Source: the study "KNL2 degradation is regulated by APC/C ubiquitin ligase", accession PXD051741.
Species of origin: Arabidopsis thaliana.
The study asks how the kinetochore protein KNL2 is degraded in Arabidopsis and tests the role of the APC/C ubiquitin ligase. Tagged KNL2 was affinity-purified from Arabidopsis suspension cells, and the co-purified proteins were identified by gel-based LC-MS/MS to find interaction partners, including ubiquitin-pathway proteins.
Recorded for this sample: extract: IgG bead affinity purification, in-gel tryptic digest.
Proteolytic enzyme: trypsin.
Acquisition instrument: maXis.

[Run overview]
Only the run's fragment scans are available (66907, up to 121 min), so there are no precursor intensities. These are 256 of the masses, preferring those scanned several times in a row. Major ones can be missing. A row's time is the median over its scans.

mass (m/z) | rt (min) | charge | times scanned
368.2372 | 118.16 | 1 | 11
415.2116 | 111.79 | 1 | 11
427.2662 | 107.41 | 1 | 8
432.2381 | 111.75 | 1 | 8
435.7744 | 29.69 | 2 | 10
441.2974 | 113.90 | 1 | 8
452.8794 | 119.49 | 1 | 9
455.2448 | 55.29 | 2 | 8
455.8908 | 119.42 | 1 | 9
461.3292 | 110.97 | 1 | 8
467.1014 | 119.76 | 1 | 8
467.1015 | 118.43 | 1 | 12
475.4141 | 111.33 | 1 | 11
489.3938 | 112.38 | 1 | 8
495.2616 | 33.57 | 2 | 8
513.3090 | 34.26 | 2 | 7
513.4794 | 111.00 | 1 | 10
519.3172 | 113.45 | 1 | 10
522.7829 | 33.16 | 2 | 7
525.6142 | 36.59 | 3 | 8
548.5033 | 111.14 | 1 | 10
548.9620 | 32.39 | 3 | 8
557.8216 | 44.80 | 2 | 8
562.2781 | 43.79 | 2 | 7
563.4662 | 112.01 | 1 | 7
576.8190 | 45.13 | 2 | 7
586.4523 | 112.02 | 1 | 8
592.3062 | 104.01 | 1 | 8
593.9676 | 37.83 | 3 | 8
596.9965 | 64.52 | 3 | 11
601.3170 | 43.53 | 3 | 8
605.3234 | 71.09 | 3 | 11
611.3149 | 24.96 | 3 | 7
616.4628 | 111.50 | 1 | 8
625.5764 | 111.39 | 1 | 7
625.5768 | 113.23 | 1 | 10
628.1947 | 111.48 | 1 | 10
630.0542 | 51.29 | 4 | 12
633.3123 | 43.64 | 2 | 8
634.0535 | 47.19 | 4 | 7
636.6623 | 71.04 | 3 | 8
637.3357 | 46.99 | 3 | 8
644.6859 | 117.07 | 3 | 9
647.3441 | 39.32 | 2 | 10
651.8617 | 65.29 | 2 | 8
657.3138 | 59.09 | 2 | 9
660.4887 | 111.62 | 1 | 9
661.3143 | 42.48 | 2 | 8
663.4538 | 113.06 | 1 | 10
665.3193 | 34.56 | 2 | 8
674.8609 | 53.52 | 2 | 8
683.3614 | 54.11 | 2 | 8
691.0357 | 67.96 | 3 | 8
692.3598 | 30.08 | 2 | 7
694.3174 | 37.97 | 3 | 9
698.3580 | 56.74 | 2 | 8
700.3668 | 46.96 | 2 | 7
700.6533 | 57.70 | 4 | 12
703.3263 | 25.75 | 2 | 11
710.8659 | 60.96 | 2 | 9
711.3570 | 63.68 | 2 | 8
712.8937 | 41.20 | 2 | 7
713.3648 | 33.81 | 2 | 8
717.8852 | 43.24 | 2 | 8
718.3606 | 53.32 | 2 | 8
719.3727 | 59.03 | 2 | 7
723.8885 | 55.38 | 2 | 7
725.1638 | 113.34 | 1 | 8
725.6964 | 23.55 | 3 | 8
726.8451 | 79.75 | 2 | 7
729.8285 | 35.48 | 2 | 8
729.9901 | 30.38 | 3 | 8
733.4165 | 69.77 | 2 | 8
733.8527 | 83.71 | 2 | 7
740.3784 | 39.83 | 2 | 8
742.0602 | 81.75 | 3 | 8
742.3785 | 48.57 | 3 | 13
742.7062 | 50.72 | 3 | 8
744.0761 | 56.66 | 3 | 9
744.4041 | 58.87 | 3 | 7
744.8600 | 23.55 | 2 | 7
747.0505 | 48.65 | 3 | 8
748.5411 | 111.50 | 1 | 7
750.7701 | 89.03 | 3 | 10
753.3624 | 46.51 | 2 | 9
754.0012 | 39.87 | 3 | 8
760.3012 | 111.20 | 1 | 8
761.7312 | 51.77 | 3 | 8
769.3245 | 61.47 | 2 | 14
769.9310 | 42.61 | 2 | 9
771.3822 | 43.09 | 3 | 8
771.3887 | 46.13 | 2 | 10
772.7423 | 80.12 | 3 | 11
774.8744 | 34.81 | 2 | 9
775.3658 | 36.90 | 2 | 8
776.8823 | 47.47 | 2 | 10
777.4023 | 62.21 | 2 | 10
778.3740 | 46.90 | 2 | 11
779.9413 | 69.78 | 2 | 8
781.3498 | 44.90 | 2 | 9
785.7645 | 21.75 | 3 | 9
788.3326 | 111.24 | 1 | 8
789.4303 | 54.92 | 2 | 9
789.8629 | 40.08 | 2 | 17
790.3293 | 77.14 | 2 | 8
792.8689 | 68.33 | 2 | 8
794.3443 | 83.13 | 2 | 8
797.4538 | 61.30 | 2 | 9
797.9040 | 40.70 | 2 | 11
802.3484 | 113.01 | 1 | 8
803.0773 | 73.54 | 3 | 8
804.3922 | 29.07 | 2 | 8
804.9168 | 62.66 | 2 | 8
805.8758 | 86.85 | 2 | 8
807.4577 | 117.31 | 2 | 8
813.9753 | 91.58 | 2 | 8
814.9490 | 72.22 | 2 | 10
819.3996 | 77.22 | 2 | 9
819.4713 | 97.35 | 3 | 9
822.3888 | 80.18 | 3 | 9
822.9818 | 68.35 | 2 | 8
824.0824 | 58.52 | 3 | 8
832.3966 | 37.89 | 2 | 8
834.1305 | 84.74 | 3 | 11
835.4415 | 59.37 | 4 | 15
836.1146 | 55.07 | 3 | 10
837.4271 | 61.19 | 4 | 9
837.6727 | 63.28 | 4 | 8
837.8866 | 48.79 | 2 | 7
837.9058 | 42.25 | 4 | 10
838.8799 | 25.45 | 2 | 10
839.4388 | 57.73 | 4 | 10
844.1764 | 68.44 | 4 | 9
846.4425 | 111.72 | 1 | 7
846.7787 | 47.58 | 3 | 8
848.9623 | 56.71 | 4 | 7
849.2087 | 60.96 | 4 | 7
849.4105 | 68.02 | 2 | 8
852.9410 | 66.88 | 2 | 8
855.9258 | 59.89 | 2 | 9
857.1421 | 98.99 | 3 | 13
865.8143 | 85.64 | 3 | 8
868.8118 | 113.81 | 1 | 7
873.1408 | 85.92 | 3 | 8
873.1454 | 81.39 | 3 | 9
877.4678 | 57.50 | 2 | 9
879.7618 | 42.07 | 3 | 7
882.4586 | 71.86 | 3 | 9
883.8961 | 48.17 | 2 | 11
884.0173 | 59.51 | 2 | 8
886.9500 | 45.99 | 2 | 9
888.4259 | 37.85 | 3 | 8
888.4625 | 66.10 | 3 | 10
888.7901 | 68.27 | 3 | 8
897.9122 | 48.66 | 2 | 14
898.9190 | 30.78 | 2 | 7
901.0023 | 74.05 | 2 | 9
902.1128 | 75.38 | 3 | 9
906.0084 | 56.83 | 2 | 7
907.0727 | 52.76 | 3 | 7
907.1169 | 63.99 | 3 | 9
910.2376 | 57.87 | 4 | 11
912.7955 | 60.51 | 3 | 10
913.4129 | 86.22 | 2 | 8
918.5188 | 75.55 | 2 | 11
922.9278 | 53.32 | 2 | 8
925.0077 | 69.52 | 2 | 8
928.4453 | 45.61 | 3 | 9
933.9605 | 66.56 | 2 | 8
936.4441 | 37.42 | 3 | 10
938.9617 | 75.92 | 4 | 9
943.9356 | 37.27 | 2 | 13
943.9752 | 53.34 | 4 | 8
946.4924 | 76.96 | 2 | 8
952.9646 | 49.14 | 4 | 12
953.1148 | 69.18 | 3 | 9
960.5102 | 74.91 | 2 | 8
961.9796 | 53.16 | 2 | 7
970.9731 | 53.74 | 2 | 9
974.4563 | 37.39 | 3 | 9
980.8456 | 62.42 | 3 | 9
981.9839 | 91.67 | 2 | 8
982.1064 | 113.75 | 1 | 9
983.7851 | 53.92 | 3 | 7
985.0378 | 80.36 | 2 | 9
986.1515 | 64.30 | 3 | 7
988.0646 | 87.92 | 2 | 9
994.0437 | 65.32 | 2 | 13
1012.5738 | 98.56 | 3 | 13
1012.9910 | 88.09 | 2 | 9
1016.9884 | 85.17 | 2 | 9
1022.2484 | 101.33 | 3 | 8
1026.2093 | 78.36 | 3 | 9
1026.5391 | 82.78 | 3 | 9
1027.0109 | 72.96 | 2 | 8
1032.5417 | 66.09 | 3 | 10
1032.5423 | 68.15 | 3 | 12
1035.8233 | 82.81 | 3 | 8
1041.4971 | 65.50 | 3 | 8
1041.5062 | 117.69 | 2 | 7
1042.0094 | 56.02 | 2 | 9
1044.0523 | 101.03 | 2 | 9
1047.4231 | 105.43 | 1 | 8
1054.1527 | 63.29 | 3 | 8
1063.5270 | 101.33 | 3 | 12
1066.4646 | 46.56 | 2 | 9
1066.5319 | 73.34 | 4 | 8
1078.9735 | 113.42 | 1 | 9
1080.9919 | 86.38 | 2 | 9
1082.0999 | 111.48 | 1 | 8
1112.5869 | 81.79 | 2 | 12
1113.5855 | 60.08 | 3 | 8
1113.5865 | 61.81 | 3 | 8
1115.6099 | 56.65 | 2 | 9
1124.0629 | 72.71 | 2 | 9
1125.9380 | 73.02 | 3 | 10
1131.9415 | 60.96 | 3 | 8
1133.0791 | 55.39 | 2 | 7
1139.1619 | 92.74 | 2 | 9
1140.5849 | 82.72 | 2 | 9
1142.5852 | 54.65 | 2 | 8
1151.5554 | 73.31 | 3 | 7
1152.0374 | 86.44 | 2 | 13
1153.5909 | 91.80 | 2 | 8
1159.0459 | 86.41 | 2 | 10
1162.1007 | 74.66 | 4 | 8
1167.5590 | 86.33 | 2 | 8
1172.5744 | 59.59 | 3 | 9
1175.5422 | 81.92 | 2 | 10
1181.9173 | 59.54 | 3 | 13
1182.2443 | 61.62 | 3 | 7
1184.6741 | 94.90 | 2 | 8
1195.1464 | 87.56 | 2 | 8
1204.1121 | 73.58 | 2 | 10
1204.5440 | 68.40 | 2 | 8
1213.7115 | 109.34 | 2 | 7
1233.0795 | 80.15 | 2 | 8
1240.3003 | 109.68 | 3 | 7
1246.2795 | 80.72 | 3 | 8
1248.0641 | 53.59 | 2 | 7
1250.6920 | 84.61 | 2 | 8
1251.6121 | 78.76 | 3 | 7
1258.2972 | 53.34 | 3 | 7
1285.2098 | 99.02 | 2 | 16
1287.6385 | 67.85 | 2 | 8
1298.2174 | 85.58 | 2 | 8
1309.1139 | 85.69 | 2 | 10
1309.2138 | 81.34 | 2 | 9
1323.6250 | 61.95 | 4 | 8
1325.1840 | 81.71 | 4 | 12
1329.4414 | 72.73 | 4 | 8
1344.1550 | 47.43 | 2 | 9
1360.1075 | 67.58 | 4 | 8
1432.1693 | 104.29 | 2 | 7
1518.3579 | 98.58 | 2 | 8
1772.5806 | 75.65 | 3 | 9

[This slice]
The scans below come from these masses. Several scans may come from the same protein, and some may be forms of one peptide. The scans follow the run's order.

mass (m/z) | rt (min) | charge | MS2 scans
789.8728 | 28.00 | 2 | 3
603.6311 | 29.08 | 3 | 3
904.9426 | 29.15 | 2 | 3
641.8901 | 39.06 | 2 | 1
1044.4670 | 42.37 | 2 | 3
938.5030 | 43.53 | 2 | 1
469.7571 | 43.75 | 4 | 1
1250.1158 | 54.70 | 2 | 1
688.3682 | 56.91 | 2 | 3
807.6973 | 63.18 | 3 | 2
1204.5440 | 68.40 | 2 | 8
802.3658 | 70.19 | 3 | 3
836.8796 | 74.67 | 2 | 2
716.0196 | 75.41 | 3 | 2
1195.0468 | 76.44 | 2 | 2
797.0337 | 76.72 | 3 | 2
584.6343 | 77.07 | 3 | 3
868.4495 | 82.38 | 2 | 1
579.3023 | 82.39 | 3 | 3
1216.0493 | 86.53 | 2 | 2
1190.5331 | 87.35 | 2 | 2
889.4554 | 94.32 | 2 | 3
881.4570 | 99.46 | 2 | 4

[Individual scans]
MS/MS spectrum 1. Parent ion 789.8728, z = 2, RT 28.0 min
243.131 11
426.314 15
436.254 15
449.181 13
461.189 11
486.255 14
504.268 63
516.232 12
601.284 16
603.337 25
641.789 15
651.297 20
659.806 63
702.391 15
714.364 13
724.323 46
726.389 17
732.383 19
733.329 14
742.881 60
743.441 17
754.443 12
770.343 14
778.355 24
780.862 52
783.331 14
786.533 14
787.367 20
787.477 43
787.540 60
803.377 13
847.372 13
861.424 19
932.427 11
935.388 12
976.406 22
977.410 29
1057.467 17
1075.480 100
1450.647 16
Interpreted peaks: b9 1075.48, b11²⁺ 659.81, y4 504.27, precursor-H2O²⁺ 780.86, b12²⁺ 724.32, y5 603.34, b8 976.41, b11-NH3²⁺ 651.30, y7 861.42, y6 732.38, b9-H2O 1057.47, y12 1450.65, y4-H2O 486.26, b7 847.37, y6-H2O 714.36, b4 516.23, int. EETT 461.19
Peptide: KEEETTEEVKDEL
Certainty: firm, 99%

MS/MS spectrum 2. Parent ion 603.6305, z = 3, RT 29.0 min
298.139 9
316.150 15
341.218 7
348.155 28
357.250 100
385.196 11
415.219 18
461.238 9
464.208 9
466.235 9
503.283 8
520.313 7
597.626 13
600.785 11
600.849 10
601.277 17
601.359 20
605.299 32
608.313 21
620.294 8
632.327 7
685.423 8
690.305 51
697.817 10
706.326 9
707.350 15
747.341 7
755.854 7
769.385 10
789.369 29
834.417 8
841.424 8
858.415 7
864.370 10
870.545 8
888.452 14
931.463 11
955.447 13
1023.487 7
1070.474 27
Interpreted peaks: y9 1070.47, b6-H2O 608.31, precursor-H2O³⁺ 597.63, y8 955.45, y6²⁺ 385.20, y6 769.39, y12-NH3²⁺ 697.82, y12²⁺ 706.33, y4 503.28, y13-NH3²⁺ 747.34, y5 632.33, y13²⁺ 755.85
Peptide: QAVVNNLDDAHEQIDK
Certainty: good, 90%

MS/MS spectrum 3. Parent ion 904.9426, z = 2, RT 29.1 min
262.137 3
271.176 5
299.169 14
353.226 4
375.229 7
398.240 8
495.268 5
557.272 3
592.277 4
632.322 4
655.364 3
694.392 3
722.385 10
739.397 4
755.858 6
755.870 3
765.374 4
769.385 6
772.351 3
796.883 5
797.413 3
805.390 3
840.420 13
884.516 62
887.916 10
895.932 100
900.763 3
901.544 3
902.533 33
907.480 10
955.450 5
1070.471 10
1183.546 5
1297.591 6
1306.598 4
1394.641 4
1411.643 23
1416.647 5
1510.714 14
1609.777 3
Same neutral mass as scan 2, at another charge and at about the same time. The peaks in common include that scan's y5, y6, y8, y9 and y13²⁺.
Interpreted peaks: precursor-H2O²⁺ 895.93, y12 1411.64, y13 1510.71, b3 299.17, y7 840.42, b7-NH3 722.39, y9 1070.47, b4 398.24, y3 375.23, y11 1297.59, y6 769.39, y13²⁺ 755.86, y8 955.45, a3 271.18, y10 1183.55, b13-H2O 1416.65, y14-NH3²⁺ 796.88, y10²⁺ 592.28, b14-H2O²⁺ 765.37, y5 632.32, b7 739.40, b12 1306.60, y12-NH3 1394.64, y14²⁺ 805.39, y14 1609.78, y2 262.14
Peptide: QAVVNNLDDAHEQIDK
Certainty: firm, 99%

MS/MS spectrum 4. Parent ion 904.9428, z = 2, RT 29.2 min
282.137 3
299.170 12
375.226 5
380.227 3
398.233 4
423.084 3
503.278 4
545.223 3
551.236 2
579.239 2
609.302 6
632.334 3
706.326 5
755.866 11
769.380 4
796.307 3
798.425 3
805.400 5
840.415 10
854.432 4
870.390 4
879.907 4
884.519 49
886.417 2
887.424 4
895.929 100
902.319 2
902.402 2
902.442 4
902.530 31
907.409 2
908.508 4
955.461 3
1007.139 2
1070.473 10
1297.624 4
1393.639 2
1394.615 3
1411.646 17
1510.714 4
Same precursor as scan 3 and at about the same time. Recurring here: scan 3's y6, y7, y8, y9, y12, y13, y13²⁺ and y14²⁺.
Interpreted peaks: precursor-H2O²⁺ 895.93, y12 1411.65, b3 299.17, y13²⁺ 755.87, y7 840.42, y9 1070.47, b6-NH3 609.30, y14²⁺ 805.40, y3 375.23, y12²⁺ 706.33, y6 769.38, b4 398.23, y11 1297.62, y13 1510.71, y4 503.28, b8 854.43, y8 955.46, b4-H2O 380.23, y12-NH3 1394.62, y5 632.33, y12-H2O 1393.64
Peptide: QAVVNNLDDAHEQIDK
Certainty: firm, 99%

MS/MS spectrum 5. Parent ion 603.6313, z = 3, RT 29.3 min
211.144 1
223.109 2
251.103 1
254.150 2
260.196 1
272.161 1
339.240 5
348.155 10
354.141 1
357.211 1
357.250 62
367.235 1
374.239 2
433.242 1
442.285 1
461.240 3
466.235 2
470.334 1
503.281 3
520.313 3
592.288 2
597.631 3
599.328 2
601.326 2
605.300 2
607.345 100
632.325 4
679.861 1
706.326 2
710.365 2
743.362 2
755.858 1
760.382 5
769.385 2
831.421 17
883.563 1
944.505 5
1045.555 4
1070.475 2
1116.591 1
The same neutral mass as scan 4, in a different charge state and at about the same time. Recurring here: scan 4's y4, y5, y6, y9, y12²⁺ and y13²⁺.
Interpreted peaks: y5 632.33, precursor-H2O³⁺ 597.63, y4 503.28, y12²⁺ 706.33, y9 1070.48, y6 769.39, y10²⁺ 592.29, y13²⁺ 755.86, y3-H2O 357.21
Peptide: QAVVNNLDDAHEQIDK
Certainty: good, 90%

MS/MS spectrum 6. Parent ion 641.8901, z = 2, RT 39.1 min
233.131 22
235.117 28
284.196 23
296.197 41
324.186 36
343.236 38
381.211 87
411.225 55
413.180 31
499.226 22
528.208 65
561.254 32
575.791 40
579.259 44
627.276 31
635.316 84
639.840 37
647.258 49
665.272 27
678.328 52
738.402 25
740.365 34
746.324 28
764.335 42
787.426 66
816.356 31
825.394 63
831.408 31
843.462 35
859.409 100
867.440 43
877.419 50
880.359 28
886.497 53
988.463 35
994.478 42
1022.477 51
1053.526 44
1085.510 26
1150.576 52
Interpreted peaks: y9 787.43, y10 886.50, y3 343.24, b3 284.20
Peptide: VLALVSASGAAPVK
Certainty: good, 90%

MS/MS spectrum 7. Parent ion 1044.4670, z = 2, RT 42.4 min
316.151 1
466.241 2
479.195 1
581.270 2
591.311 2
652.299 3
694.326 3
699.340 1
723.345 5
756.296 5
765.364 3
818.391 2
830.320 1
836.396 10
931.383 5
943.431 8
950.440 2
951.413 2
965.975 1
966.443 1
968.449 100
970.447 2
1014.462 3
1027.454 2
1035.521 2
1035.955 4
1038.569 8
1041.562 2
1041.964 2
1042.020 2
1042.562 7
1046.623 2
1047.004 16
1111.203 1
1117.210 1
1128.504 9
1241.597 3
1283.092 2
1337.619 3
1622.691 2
Interpreted peaks: y11 1128.50, y9 943.43, y7 723.35, y17²⁺ 931.38, precursor-NH3²⁺ 1035.96, y12 1241.60, y10 1014.46, y6 652.30, y4 466.24, y5 581.27, b15 1622.69, b7-NH3 830.32
Peptide: LIGC[+57.0215]C[+57.0215]NELNAGYAADGYAR
Certainty: firm, 99%

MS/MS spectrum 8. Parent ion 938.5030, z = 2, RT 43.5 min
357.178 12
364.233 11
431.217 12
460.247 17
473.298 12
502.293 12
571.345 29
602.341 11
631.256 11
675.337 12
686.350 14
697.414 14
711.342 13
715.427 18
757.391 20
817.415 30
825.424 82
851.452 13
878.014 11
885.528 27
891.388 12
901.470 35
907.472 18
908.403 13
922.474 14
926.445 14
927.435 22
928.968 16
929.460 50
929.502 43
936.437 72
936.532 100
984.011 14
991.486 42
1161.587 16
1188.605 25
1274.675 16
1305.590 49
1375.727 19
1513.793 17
Interpreted peaks: y14²⁺ 825.42, precursor-H2O²⁺ 929.50, y8 991.49, b8 885.53, y12 1375.73, b6 715.43, y11 1274.68, y10 1161.59, b6-H2O 697.41, b15²⁺ 851.45, b5 602.34, b3 364.23
Peptide: ILHHTIGLPDFSQELR
Certainty: good, 90%

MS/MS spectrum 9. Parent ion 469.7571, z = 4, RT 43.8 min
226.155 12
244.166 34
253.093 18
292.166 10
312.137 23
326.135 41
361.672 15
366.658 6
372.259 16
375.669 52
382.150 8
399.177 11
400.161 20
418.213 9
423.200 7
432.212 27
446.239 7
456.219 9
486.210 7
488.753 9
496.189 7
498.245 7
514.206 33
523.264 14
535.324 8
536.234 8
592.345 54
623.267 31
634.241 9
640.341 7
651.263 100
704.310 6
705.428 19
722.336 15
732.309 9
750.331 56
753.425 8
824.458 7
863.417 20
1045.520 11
Interpreted peaks: no ion series assigned
Peptide: ILHHTIGLPDFSQELR
Certainty: tentative, 60%

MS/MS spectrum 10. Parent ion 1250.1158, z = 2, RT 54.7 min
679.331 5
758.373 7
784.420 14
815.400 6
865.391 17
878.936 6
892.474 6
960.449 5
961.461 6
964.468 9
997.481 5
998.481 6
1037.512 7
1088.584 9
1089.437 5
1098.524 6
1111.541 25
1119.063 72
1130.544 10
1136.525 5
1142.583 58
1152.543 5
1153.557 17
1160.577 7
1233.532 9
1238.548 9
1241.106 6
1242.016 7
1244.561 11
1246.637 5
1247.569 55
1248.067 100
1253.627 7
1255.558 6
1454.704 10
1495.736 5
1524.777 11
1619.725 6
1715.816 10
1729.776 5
Interpreted peaks: b7 784.42, b13 1454.70, y15 1715.82, precursor-H2O²⁺ 1241.11
Peptide: YLPAEPIPDTNDQQDNLVESIK
Certainty: tentative, 60%

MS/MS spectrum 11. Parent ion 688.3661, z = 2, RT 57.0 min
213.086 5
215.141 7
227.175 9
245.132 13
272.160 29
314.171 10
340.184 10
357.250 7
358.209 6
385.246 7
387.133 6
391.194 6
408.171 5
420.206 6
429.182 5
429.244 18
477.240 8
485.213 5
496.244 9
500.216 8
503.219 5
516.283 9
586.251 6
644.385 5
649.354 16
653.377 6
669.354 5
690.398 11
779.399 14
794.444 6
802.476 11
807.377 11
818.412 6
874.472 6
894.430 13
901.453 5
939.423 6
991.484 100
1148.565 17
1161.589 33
Relative to scan 8, the neutral mass is about 500.27 Da lighter. Shared peaks include that scan's y8 and y10. Moved by the same mass: scan 8's b8 to 385.25 (b4 here).
Interpreted peaks: y8 991.48, y10 1161.59, b3 272.16, y6 779.40, y7 894.43, y8²⁺ 496.24, b2 215.14, b4 385.25, a4 357.25, int. PD 213.09
Peptide: TIGLPDFSQELR
Certainty: good, 85%

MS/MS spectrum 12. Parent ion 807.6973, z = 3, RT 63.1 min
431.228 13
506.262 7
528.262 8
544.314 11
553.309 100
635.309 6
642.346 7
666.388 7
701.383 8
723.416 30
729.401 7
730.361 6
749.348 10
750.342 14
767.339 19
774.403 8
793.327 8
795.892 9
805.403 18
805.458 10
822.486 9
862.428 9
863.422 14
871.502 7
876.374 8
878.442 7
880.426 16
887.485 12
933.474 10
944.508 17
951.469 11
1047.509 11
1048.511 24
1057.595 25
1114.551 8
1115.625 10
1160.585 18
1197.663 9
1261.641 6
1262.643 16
Interpreted peaks: y7 767.34, y8 880.43, y9 951.47, y15-H2O²⁺ 749.35, y8-H2O 862.43, b7 793.33
Peptide: AC[+57.0215]DAFVELADASGYALAM[+15.9949]M[+15.9949]PSAK
Certainty: tentative, 60%

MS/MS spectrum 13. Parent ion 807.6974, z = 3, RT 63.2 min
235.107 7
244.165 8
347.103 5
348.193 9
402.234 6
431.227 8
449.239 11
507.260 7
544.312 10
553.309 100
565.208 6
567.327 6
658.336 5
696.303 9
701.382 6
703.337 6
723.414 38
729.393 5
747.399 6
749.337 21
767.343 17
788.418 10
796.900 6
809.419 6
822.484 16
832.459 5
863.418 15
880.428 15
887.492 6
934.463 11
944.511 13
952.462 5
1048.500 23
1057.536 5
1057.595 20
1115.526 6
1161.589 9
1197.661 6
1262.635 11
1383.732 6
Interpreted peaks: y7-H2O 749.34, y7 767.34, y8 880.43, y6 696.30, b5 565.21, y4 402.23, b3 347.10
Peptide: AC[+57.0215]DAFVELADASGYALAM[+15.9949]M[+15.9949]PSAK
Certainty: good, 90%

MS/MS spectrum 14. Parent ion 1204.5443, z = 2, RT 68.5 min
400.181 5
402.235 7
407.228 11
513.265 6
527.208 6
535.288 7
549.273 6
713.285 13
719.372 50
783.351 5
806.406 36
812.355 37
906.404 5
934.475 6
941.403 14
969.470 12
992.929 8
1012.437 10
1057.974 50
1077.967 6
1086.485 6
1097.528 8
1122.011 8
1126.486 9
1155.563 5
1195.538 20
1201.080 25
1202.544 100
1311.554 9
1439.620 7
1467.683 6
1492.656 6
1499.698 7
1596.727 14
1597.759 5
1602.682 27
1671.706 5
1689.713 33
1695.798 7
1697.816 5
Interpreted peaks: y4 402.24, y15 1499.70, y5 549.27, y11 1155.56, b8 906.40
Peptide: AC[+57.0215]DAFVELADASGYALAMM[+15.9949]PSAK as its M+3 isotope
Certainty: tentative, 50%
Competing matches: AC[+57.0215]DAFVELADASGYALAM[+15.9949]MPSAK as its M+3 isotope (speculative, 5%)
The doubt is over which residue is modified.

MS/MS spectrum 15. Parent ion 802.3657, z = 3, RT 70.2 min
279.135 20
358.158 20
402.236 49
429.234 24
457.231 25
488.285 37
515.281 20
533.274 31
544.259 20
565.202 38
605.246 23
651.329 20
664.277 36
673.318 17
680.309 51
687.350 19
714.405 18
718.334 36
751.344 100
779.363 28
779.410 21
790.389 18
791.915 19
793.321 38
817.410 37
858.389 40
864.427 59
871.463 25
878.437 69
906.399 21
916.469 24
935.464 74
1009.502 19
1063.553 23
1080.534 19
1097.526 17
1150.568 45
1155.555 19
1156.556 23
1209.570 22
Relative to scan 13, the neutral mass is about 16.00 Da lighter. Shared peaks include that scan's b5 and y4. Moved by the same mass: that scan's y6 to 680.31, y7 to 751.34, y8 to 864.43.
Interpreted peaks: y7 751.34, y9 935.46, y8 864.43, y6 680.31, y4 402.24, b5 565.20, b7 793.32, b6 664.28, y5 533.27, y9-CH4SO 871.46, y11 isotope 1156.56, b8 906.40, y11 1155.56, y7-CH4SO 687.35
Peptide: AC[+57.0215]DAFVELADASGYALAM[+15.9949]MPSAK
Certainty: good, 95%

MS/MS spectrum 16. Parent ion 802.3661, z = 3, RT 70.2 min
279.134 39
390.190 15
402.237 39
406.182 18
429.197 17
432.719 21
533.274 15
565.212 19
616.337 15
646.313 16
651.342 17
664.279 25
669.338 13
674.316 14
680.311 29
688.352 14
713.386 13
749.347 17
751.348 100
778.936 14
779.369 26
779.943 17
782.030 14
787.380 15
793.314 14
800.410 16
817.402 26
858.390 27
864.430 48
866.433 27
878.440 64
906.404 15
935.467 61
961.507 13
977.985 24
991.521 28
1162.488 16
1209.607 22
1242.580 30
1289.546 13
Same precursor as scan 15 and at about the same time. The peaks in common include that scan's b7, b8, y4, y5, y6, y7, y8 and y9.
Interpreted peaks: y7 751.35, y9 935.47, y8 864.43, y4 402.24, y12 1242.58, y6 680.31, b6 664.28, y8²⁺ 432.72, b5 565.21, int. ELAD 429.20, b8 906.40, y5 533.27, b7 793.31, b13-H2O 1289.55
Peptide: AC[+57.0215]DAFVELADASGYALAM[+15.9949]MPSAK
Certainty: good, 95%

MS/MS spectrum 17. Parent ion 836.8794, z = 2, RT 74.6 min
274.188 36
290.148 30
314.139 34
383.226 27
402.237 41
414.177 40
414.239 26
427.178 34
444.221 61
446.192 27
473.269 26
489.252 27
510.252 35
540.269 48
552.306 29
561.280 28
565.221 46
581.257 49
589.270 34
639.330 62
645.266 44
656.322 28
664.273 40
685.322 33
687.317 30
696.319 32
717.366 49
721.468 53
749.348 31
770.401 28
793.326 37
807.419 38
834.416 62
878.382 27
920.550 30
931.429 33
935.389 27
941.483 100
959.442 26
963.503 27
Relative to scan 16, this peptide measures about 732.33 Da lighter. Recurring here: that scan's b6 and b7. Moved by the same mass: scan 16's y12 to 510.25 (y5 here).
Interpreted peaks: b6 664.27, b7 793.33, y5 510.25, y7 696.32, y8-H2O 749.35, b9-H2O 959.44
Peptide: AC[+57.0215]DAFVELADASGYAL
Certainty: fair, 80%

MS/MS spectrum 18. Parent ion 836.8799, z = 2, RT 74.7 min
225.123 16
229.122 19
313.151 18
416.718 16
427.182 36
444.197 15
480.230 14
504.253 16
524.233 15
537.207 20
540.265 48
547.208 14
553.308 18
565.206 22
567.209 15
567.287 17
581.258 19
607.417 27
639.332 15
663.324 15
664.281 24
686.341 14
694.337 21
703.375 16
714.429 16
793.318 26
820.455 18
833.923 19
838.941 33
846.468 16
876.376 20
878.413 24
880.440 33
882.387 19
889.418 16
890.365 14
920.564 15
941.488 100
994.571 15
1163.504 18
Relative to scan 15, the neutral mass is about 732.33 Da lighter. Recurring here: scan 15's b5, b6 and b7.
Interpreted peaks: y9 880.44, b7 793.32, b6 664.28, b5 565.21, b11 1163.50
Peptide: AC[+57.0215]DAFVELADASGYAL
Certainty: fair, 70%

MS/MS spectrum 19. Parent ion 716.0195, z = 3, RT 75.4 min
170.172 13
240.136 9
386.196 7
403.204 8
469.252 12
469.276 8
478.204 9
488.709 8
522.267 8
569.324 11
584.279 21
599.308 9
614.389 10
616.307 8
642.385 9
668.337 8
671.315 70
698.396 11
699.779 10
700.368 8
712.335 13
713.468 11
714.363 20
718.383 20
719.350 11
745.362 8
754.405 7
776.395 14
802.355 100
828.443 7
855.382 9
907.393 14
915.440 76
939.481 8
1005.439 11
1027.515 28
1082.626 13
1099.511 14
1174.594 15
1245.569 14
Interpreted peaks: y6 802.36, y7 915.44, y5 671.32, y4 584.28, y10 1245.57, y3 469.25, b8 754.41
Peptide: ITVANGPTFGC[+57.0215]ILMSDFFR
Certainty: good, 90%

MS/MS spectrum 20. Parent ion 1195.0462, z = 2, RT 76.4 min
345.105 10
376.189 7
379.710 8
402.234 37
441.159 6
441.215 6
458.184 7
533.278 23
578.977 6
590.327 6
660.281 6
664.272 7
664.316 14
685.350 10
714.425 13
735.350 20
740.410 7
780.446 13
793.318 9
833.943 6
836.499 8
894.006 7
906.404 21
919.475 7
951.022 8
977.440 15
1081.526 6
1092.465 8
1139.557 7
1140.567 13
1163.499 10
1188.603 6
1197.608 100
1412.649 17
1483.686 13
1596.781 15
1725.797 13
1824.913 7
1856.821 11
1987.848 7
Compared with scan 15, this peptide measures about 16.00 Da lighter. The peaks in common include scan 15's b6, b7, b8, y4 and y5. Moved by the same mass: scan 15's y6 to 664.32, y7 to 735.35, y9 to 919.48, y11 to 1139.56.
Interpreted peaks: y4 402.23, y5 533.28, b8 906.40, y7 735.35, y14 1412.65, y16 1596.78, b9 977.44, y6 664.32, y15 1483.69, b17 1725.80, b18 1856.82, b11 1163.50, b7 793.32, b10 1092.47, y9 919.48, y18 1824.91, int. FVE 376.19, b19 1987.85, b6 664.27, y11 1139.56
Peptide: AC[+57.0215]DAFVELADASGYALAMMPSAK
Certainty: firm, 99%

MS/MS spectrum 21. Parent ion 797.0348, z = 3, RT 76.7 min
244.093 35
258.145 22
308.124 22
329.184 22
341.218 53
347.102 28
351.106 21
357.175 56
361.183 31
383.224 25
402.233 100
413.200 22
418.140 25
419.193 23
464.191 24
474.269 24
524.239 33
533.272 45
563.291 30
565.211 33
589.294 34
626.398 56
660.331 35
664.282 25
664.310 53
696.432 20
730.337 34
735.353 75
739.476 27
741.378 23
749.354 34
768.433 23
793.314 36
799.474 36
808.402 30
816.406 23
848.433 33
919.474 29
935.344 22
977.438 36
Same neutral mass as scan 20, in a different charge state and at about the same time. Recurring here: that scan's b6, b7, b9, y4, y5, y6, y7 and y9.
Interpreted peaks: y4 402.23, y7 735.35, y6 664.31, y5 533.27, b7 793.31, b9 977.44, y8 848.43, b5 565.21, y9 919.47, b3 347.10, b4 418.14, b6 664.28, int. SGY 308.12
Peptide: AC[+57.0215]DAFVELADASGYALAMMPSAK
Certainty: firm, 99%

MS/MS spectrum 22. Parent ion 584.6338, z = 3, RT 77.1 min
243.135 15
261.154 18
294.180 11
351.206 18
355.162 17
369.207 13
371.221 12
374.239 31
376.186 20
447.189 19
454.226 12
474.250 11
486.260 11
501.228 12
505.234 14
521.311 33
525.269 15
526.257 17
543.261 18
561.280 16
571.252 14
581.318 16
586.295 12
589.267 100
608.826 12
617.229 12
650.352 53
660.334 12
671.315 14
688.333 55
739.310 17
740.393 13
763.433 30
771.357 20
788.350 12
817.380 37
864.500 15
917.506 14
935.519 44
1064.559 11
Interpreted peaks: b6 589.27, b7 688.33, y5 650.35, y8 935.52, b8 817.38, y4 521.31, y3 374.24, y6 763.43, b4 447.19, y2 261.15, b6-CH4SO 525.27, int. LE 243.14, b6-H2O 571.25, y8-H2O 917.51, a7 660.33, y11-H2O²⁺ 608.83, y9 1064.56
Peptide: M[+15.9949]GLEAAVEATLEFLNK
Certainty: firm, 99%

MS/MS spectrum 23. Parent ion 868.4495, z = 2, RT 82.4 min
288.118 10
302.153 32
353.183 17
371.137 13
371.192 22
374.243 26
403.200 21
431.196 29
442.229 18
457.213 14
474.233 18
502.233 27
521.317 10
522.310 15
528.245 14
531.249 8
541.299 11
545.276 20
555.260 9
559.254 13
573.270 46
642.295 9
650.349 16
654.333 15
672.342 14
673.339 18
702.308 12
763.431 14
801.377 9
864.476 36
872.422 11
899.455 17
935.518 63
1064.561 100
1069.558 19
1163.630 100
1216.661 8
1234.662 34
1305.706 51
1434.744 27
Against scan 22, this peptide measures about 16.00 Da lighter. Shared peaks include scan 22's y3, y5, y6, y8 and y9. Moved by the same mass: scan 22's b4 to 431.20, b6 to 573.27, b7 to 672.34, b8 to 801.38.
Interpreted peaks: y9 1064.56, y10 1163.63, y8 935.52, y12 1305.71, b6 573.27, y7 864.48, y11 1234.66, b3 302.15, b4 431.20, b5 502.23, y13 1434.74, y3 374.24, int. GLEA 371.19, a4 403.20, a6 545.28, y5 650.35, b7-H2O 654.33, b7 672.34, y6 763.43, b9 872.42, b6-H2O 555.26, b8 801.38, y11-H2O 1216.66
Peptide: MGLEAAVEATLEFLNK
Certainty: firm, 99%

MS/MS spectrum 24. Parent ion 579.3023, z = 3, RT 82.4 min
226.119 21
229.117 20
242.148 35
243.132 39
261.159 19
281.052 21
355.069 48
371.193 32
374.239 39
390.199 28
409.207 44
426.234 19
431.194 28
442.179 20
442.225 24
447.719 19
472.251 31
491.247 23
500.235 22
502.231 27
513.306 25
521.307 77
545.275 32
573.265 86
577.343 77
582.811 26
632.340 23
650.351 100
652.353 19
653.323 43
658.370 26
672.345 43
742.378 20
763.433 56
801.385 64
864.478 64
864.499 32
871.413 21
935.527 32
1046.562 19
Same neutral mass as scan 23, in a different charge state and at about the same time. Shared peaks include scan 23's b6, b7, b8, y3, y5, y6, y7 and y8.
Interpreted peaks: y5 650.35, b6 573.27, y4 521.31, y7 864.48, b8 801.39, y6 763.43, b7 672.35, int. LE 243.13, y3 374.24, int. AAV 242.15, int. GLEA 371.19, a6 545.28, y8 935.53, int. LEF 390.20, b4 431.19, b5 502.23, y5-H2O 632.34, int. TLEF 491.25, int. VE 229.12, y9-H2O 1046.56, y2 261.16
Peptide: MGLEAAVEATLEFLNK
Certainty: firm, 99%

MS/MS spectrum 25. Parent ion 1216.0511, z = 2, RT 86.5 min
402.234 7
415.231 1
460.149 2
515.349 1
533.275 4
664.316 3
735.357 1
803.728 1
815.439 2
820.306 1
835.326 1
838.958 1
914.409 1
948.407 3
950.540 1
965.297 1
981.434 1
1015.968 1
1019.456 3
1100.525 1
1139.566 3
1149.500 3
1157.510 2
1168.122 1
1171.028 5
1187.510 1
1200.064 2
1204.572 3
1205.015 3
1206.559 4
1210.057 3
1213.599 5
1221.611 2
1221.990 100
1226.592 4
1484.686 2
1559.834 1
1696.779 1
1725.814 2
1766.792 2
Compared with scan 21, this peptide measures about 42.01 Da heavier. Recurring here: that scan's y4, y5, y6 and y7. Shifted by that mass: scan 21's b4 to 460.15, b7 to 835.33, b9 to 1019.46.
Interpreted peaks: y4 402.23, y5 533.28, y12 1226.59, y6 664.32, b9 1019.46, y11 1139.57, b8 948.41, b4 460.15, y17 1725.81, b11-H2O 1187.51, b7 835.33, b16 1696.78, y7 735.36
Peptide: [+42.0106]-AC[+57.0215]DAFVELADASGYALAMMPSAK
Certainty: fair, 80%

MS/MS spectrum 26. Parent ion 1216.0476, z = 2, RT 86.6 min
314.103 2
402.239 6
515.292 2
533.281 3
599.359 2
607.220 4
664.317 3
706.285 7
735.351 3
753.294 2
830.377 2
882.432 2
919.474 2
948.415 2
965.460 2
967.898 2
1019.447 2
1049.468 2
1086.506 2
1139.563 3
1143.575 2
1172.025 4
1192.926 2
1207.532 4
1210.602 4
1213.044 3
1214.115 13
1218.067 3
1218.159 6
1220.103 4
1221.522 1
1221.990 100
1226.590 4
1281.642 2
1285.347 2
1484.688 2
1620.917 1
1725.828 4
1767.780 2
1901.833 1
Relative to scan 21, the neutral mass is about 42.00 Da heavier. Recurring here: that scan's y4, y5, y6, y7 and y9. Shifted by that mass: scan 21's b5 to 607.22, b6 to 706.29, b9 to 1019.45.
Interpreted peaks: b6 706.29, y4 402.24, y17 1725.83, precursor-NH3²⁺ 1207.53, b5 607.22, y12 1226.59, y11 1139.56, y7 735.35, y6 664.32, y5 533.28, b8 948.42, y9 919.47, b17 1767.78, b9 1019.45
Peptide: [+42.0106]-AC[+57.0215]DAFVELADASGYALAMMPSAK
Certainty: good, 85%

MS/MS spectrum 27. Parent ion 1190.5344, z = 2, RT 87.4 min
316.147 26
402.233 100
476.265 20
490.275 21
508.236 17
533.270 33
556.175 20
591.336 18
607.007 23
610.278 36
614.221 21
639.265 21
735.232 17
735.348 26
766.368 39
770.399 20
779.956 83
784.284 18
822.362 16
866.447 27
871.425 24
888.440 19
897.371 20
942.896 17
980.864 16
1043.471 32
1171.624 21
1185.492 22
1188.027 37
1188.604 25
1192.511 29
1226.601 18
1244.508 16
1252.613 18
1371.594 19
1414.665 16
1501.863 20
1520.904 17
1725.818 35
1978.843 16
Interpreted peaks: y4 402.23, y17 1725.82, y5 533.27, y7 735.35, b8 897.37, b5 556.18, b7 784.28, y12 1226.60, b19 1978.84
Peptide: AC[+47.9847]DAFVELADASGYALAMMPSAK
Certainty: speculative, 35%

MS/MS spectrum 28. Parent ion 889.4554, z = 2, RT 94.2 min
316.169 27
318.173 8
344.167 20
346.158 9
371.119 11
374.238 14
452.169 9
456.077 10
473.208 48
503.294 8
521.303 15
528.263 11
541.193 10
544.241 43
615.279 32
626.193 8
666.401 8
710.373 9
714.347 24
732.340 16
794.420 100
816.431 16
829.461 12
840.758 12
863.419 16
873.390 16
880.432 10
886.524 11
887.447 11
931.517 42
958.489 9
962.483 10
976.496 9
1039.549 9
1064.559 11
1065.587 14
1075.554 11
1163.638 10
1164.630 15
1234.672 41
Interpreted peaks: y15-NH3²⁺ 794.42, b4 473.21, b5 544.24, y11 1234.67, b6 615.28, a3 316.17, b7 714.35, b3 344.17, y4 521.30, y3 374.24, y9 1064.56, y10 1163.64, y4-H2O 503.29
Peptide: [+42.0106]-MGLEAAVEATLEFLNK
Certainty: tentative, 40%

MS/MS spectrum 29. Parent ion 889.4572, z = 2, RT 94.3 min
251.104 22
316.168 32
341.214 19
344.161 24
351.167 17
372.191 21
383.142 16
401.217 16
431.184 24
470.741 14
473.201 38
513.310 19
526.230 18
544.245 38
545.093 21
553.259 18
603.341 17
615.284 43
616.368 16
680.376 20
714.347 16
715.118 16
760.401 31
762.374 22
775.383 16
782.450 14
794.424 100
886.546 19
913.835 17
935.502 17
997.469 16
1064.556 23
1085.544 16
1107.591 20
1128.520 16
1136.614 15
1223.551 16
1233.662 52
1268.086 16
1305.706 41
Interpreted peaks: y15-NH3²⁺ 794.42, b6 615.28, y12 1305.71, b5 544.25, b4 473.20, a3 316.17, b3 344.16, y9 1064.56, b5-H2O 526.23, y8 935.50, b10-H2O 997.47, b7 714.35
Peptide: [+26.0157]-M[+15.9949]GLEAAVEATLEFLNK
Certainty: tentative, 40%

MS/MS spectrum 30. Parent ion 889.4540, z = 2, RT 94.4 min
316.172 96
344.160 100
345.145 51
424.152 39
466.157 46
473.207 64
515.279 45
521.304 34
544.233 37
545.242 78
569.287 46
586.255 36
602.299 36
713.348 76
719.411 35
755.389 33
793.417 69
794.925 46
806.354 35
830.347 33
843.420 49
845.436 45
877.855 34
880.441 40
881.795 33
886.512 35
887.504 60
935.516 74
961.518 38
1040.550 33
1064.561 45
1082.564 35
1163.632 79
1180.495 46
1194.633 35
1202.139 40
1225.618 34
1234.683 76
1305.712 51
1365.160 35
Interpreted peaks: b3 344.16, a3 316.17, y10 1163.63, y11 1234.68, y8 935.52, b4 473.21, y12 1305.71, y9 1064.56, precursor-H2O²⁺ 880.44, b5 544.23, y4 521.30
Peptide: [+42.0106]-MGLEAAVEATLEFLNK
Certainty: tentative, 40%

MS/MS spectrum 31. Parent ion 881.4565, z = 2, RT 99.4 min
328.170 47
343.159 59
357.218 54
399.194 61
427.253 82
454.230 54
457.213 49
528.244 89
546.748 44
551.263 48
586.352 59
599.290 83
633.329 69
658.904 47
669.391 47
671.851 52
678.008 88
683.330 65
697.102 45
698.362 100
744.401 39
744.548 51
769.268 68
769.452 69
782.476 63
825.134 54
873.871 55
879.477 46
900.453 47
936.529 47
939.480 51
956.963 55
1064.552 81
Interpreted peaks: b7 698.36, b5 528.24, b6 599.29, y9 1064.55, y5-NH3 633.33, y3-NH3 357.22, b4 457.21, b3 328.17
Peptide: [+26.0157]-MGLEAAVEATLEFLNK
Certainty: tentative, 40%

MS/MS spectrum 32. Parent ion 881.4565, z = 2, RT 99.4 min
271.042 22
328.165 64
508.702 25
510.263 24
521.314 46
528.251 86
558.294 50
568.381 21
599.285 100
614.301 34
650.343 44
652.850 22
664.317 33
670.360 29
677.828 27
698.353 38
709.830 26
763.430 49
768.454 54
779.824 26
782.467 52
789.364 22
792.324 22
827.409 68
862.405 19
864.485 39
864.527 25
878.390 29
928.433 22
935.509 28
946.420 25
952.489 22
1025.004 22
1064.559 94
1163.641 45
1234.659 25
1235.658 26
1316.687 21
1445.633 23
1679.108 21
Compared with scan 24, this peptide measures about 26.01 Da heavier. The peaks in common include that scan's y4, y5, y6, y7 and y8. Shifted by that mass: scan 24's b5 to 528.25, b6 to 599.29, b7 to 698.35, b8 to 827.41.
Interpreted peaks: b6 599.29, y9 1064.56, b5 528.25, b8 827.41, b3 328.17, y6 763.43, y4 521.31, y10 1163.64, y5 650.34, y7 864.49, b7 698.35, a7 670.36, y8 935.51, y11 isotope 1235.66, y11 1234.66
Peptide: [+26.0157]-MGLEAAVEATLEFLNK
Certainty: good, 85%

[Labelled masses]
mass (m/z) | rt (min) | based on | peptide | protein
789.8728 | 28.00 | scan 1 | KEEETTEEVKDEL | PDIL1-1
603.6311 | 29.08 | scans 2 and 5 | QAVVNNLDDAHEQIDK | PDC1
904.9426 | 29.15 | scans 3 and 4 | QAVVNNLDDAHEQIDK | PDC1
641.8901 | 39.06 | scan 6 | VLALVSASGAAPVK | RBL
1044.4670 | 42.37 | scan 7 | LIGC[+57.0215]C[+57.0215]NELNAGYAADGYAR | PDC1 (or a close relative)
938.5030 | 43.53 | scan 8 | ILHHTIGLPDFSQELR | PDC1 (or a close relative)
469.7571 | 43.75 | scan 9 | ILHHTIGLPDFSQELR (uncertain) | PDC1 (or a close relative), if the peptide is right
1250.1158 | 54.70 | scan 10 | YLPAEPIPDTNDQQDNLVESIK (uncertain) | RBL, if the peptide is right
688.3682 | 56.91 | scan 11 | TIGLPDFSQELR | PDC1 (or a close relative)
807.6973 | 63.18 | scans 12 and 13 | AC[+57.0215]DAFVELADASGYALAM[+15.9949]M[+15.9949]PSAK | PDC1
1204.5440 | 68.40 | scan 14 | AC[+57.0215]DAFVELADASGYALAMM[+15.9949]PSAK as its M+3 isotope (uncertain) | PDC1, if the peptide is right
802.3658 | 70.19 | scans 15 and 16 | AC[+57.0215]DAFVELADASGYALAM[+15.9949]MPSAK | PDC1
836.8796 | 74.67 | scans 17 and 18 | AC[+57.0215]DAFVELADASGYAL (uncertain) | PDC1, if the peptide is right
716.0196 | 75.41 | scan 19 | ITVANGPTFGC[+57.0215]ILMSDFFR | PDC1
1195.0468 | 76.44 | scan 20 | AC[+57.0215]DAFVELADASGYALAMMPSAK | PDC1
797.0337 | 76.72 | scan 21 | AC[+57.0215]DAFVELADASGYALAMMPSAK | PDC1
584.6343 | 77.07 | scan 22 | M[+15.9949]GLEAAVEATLEFLNK | PDC1 (or a close relative)
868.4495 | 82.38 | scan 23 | MGLEAAVEATLEFLNK | PDC1 (or a close relative)
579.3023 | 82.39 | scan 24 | MGLEAAVEATLEFLNK | PDC1 (or a close relative)
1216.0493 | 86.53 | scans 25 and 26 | [+42.0106]-AC[+57.0215]DAFVELADASGYALAMMPSAK | PDC1
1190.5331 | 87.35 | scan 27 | AC[+47.9847]DAFVELADASGYALAMMPSAK (only a guess) | PDC1, if the peptide is right
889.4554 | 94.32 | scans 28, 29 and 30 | [+26.0157]-M[+15.9949]GLEAAVEATLEFLNK (only a guess) | PDC1 (or a close relative), if the peptide is right
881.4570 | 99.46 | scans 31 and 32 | [+26.0157]-MGLEAAVEATLEFLNK | PDC1 (or a close relative)

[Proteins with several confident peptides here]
- Scans 2, 3, 4, 5, 7, 8, 11, 13, 15, 16, 19, 20, 21, 22, 23, 24, 26 and 32: 7 peptides of Pyruvate decarboxylase 1 (PDC1, O82647). These scans cover residues 86-104, 153-168, 177-192, 237-252, 269-291 and 356-374 of its 607 residues. 4 of the peptides could also come from a close relative. Scans 9, 12, 14, 17, 18, 25, 27, 28, 29, 30 and 31 may belong here too.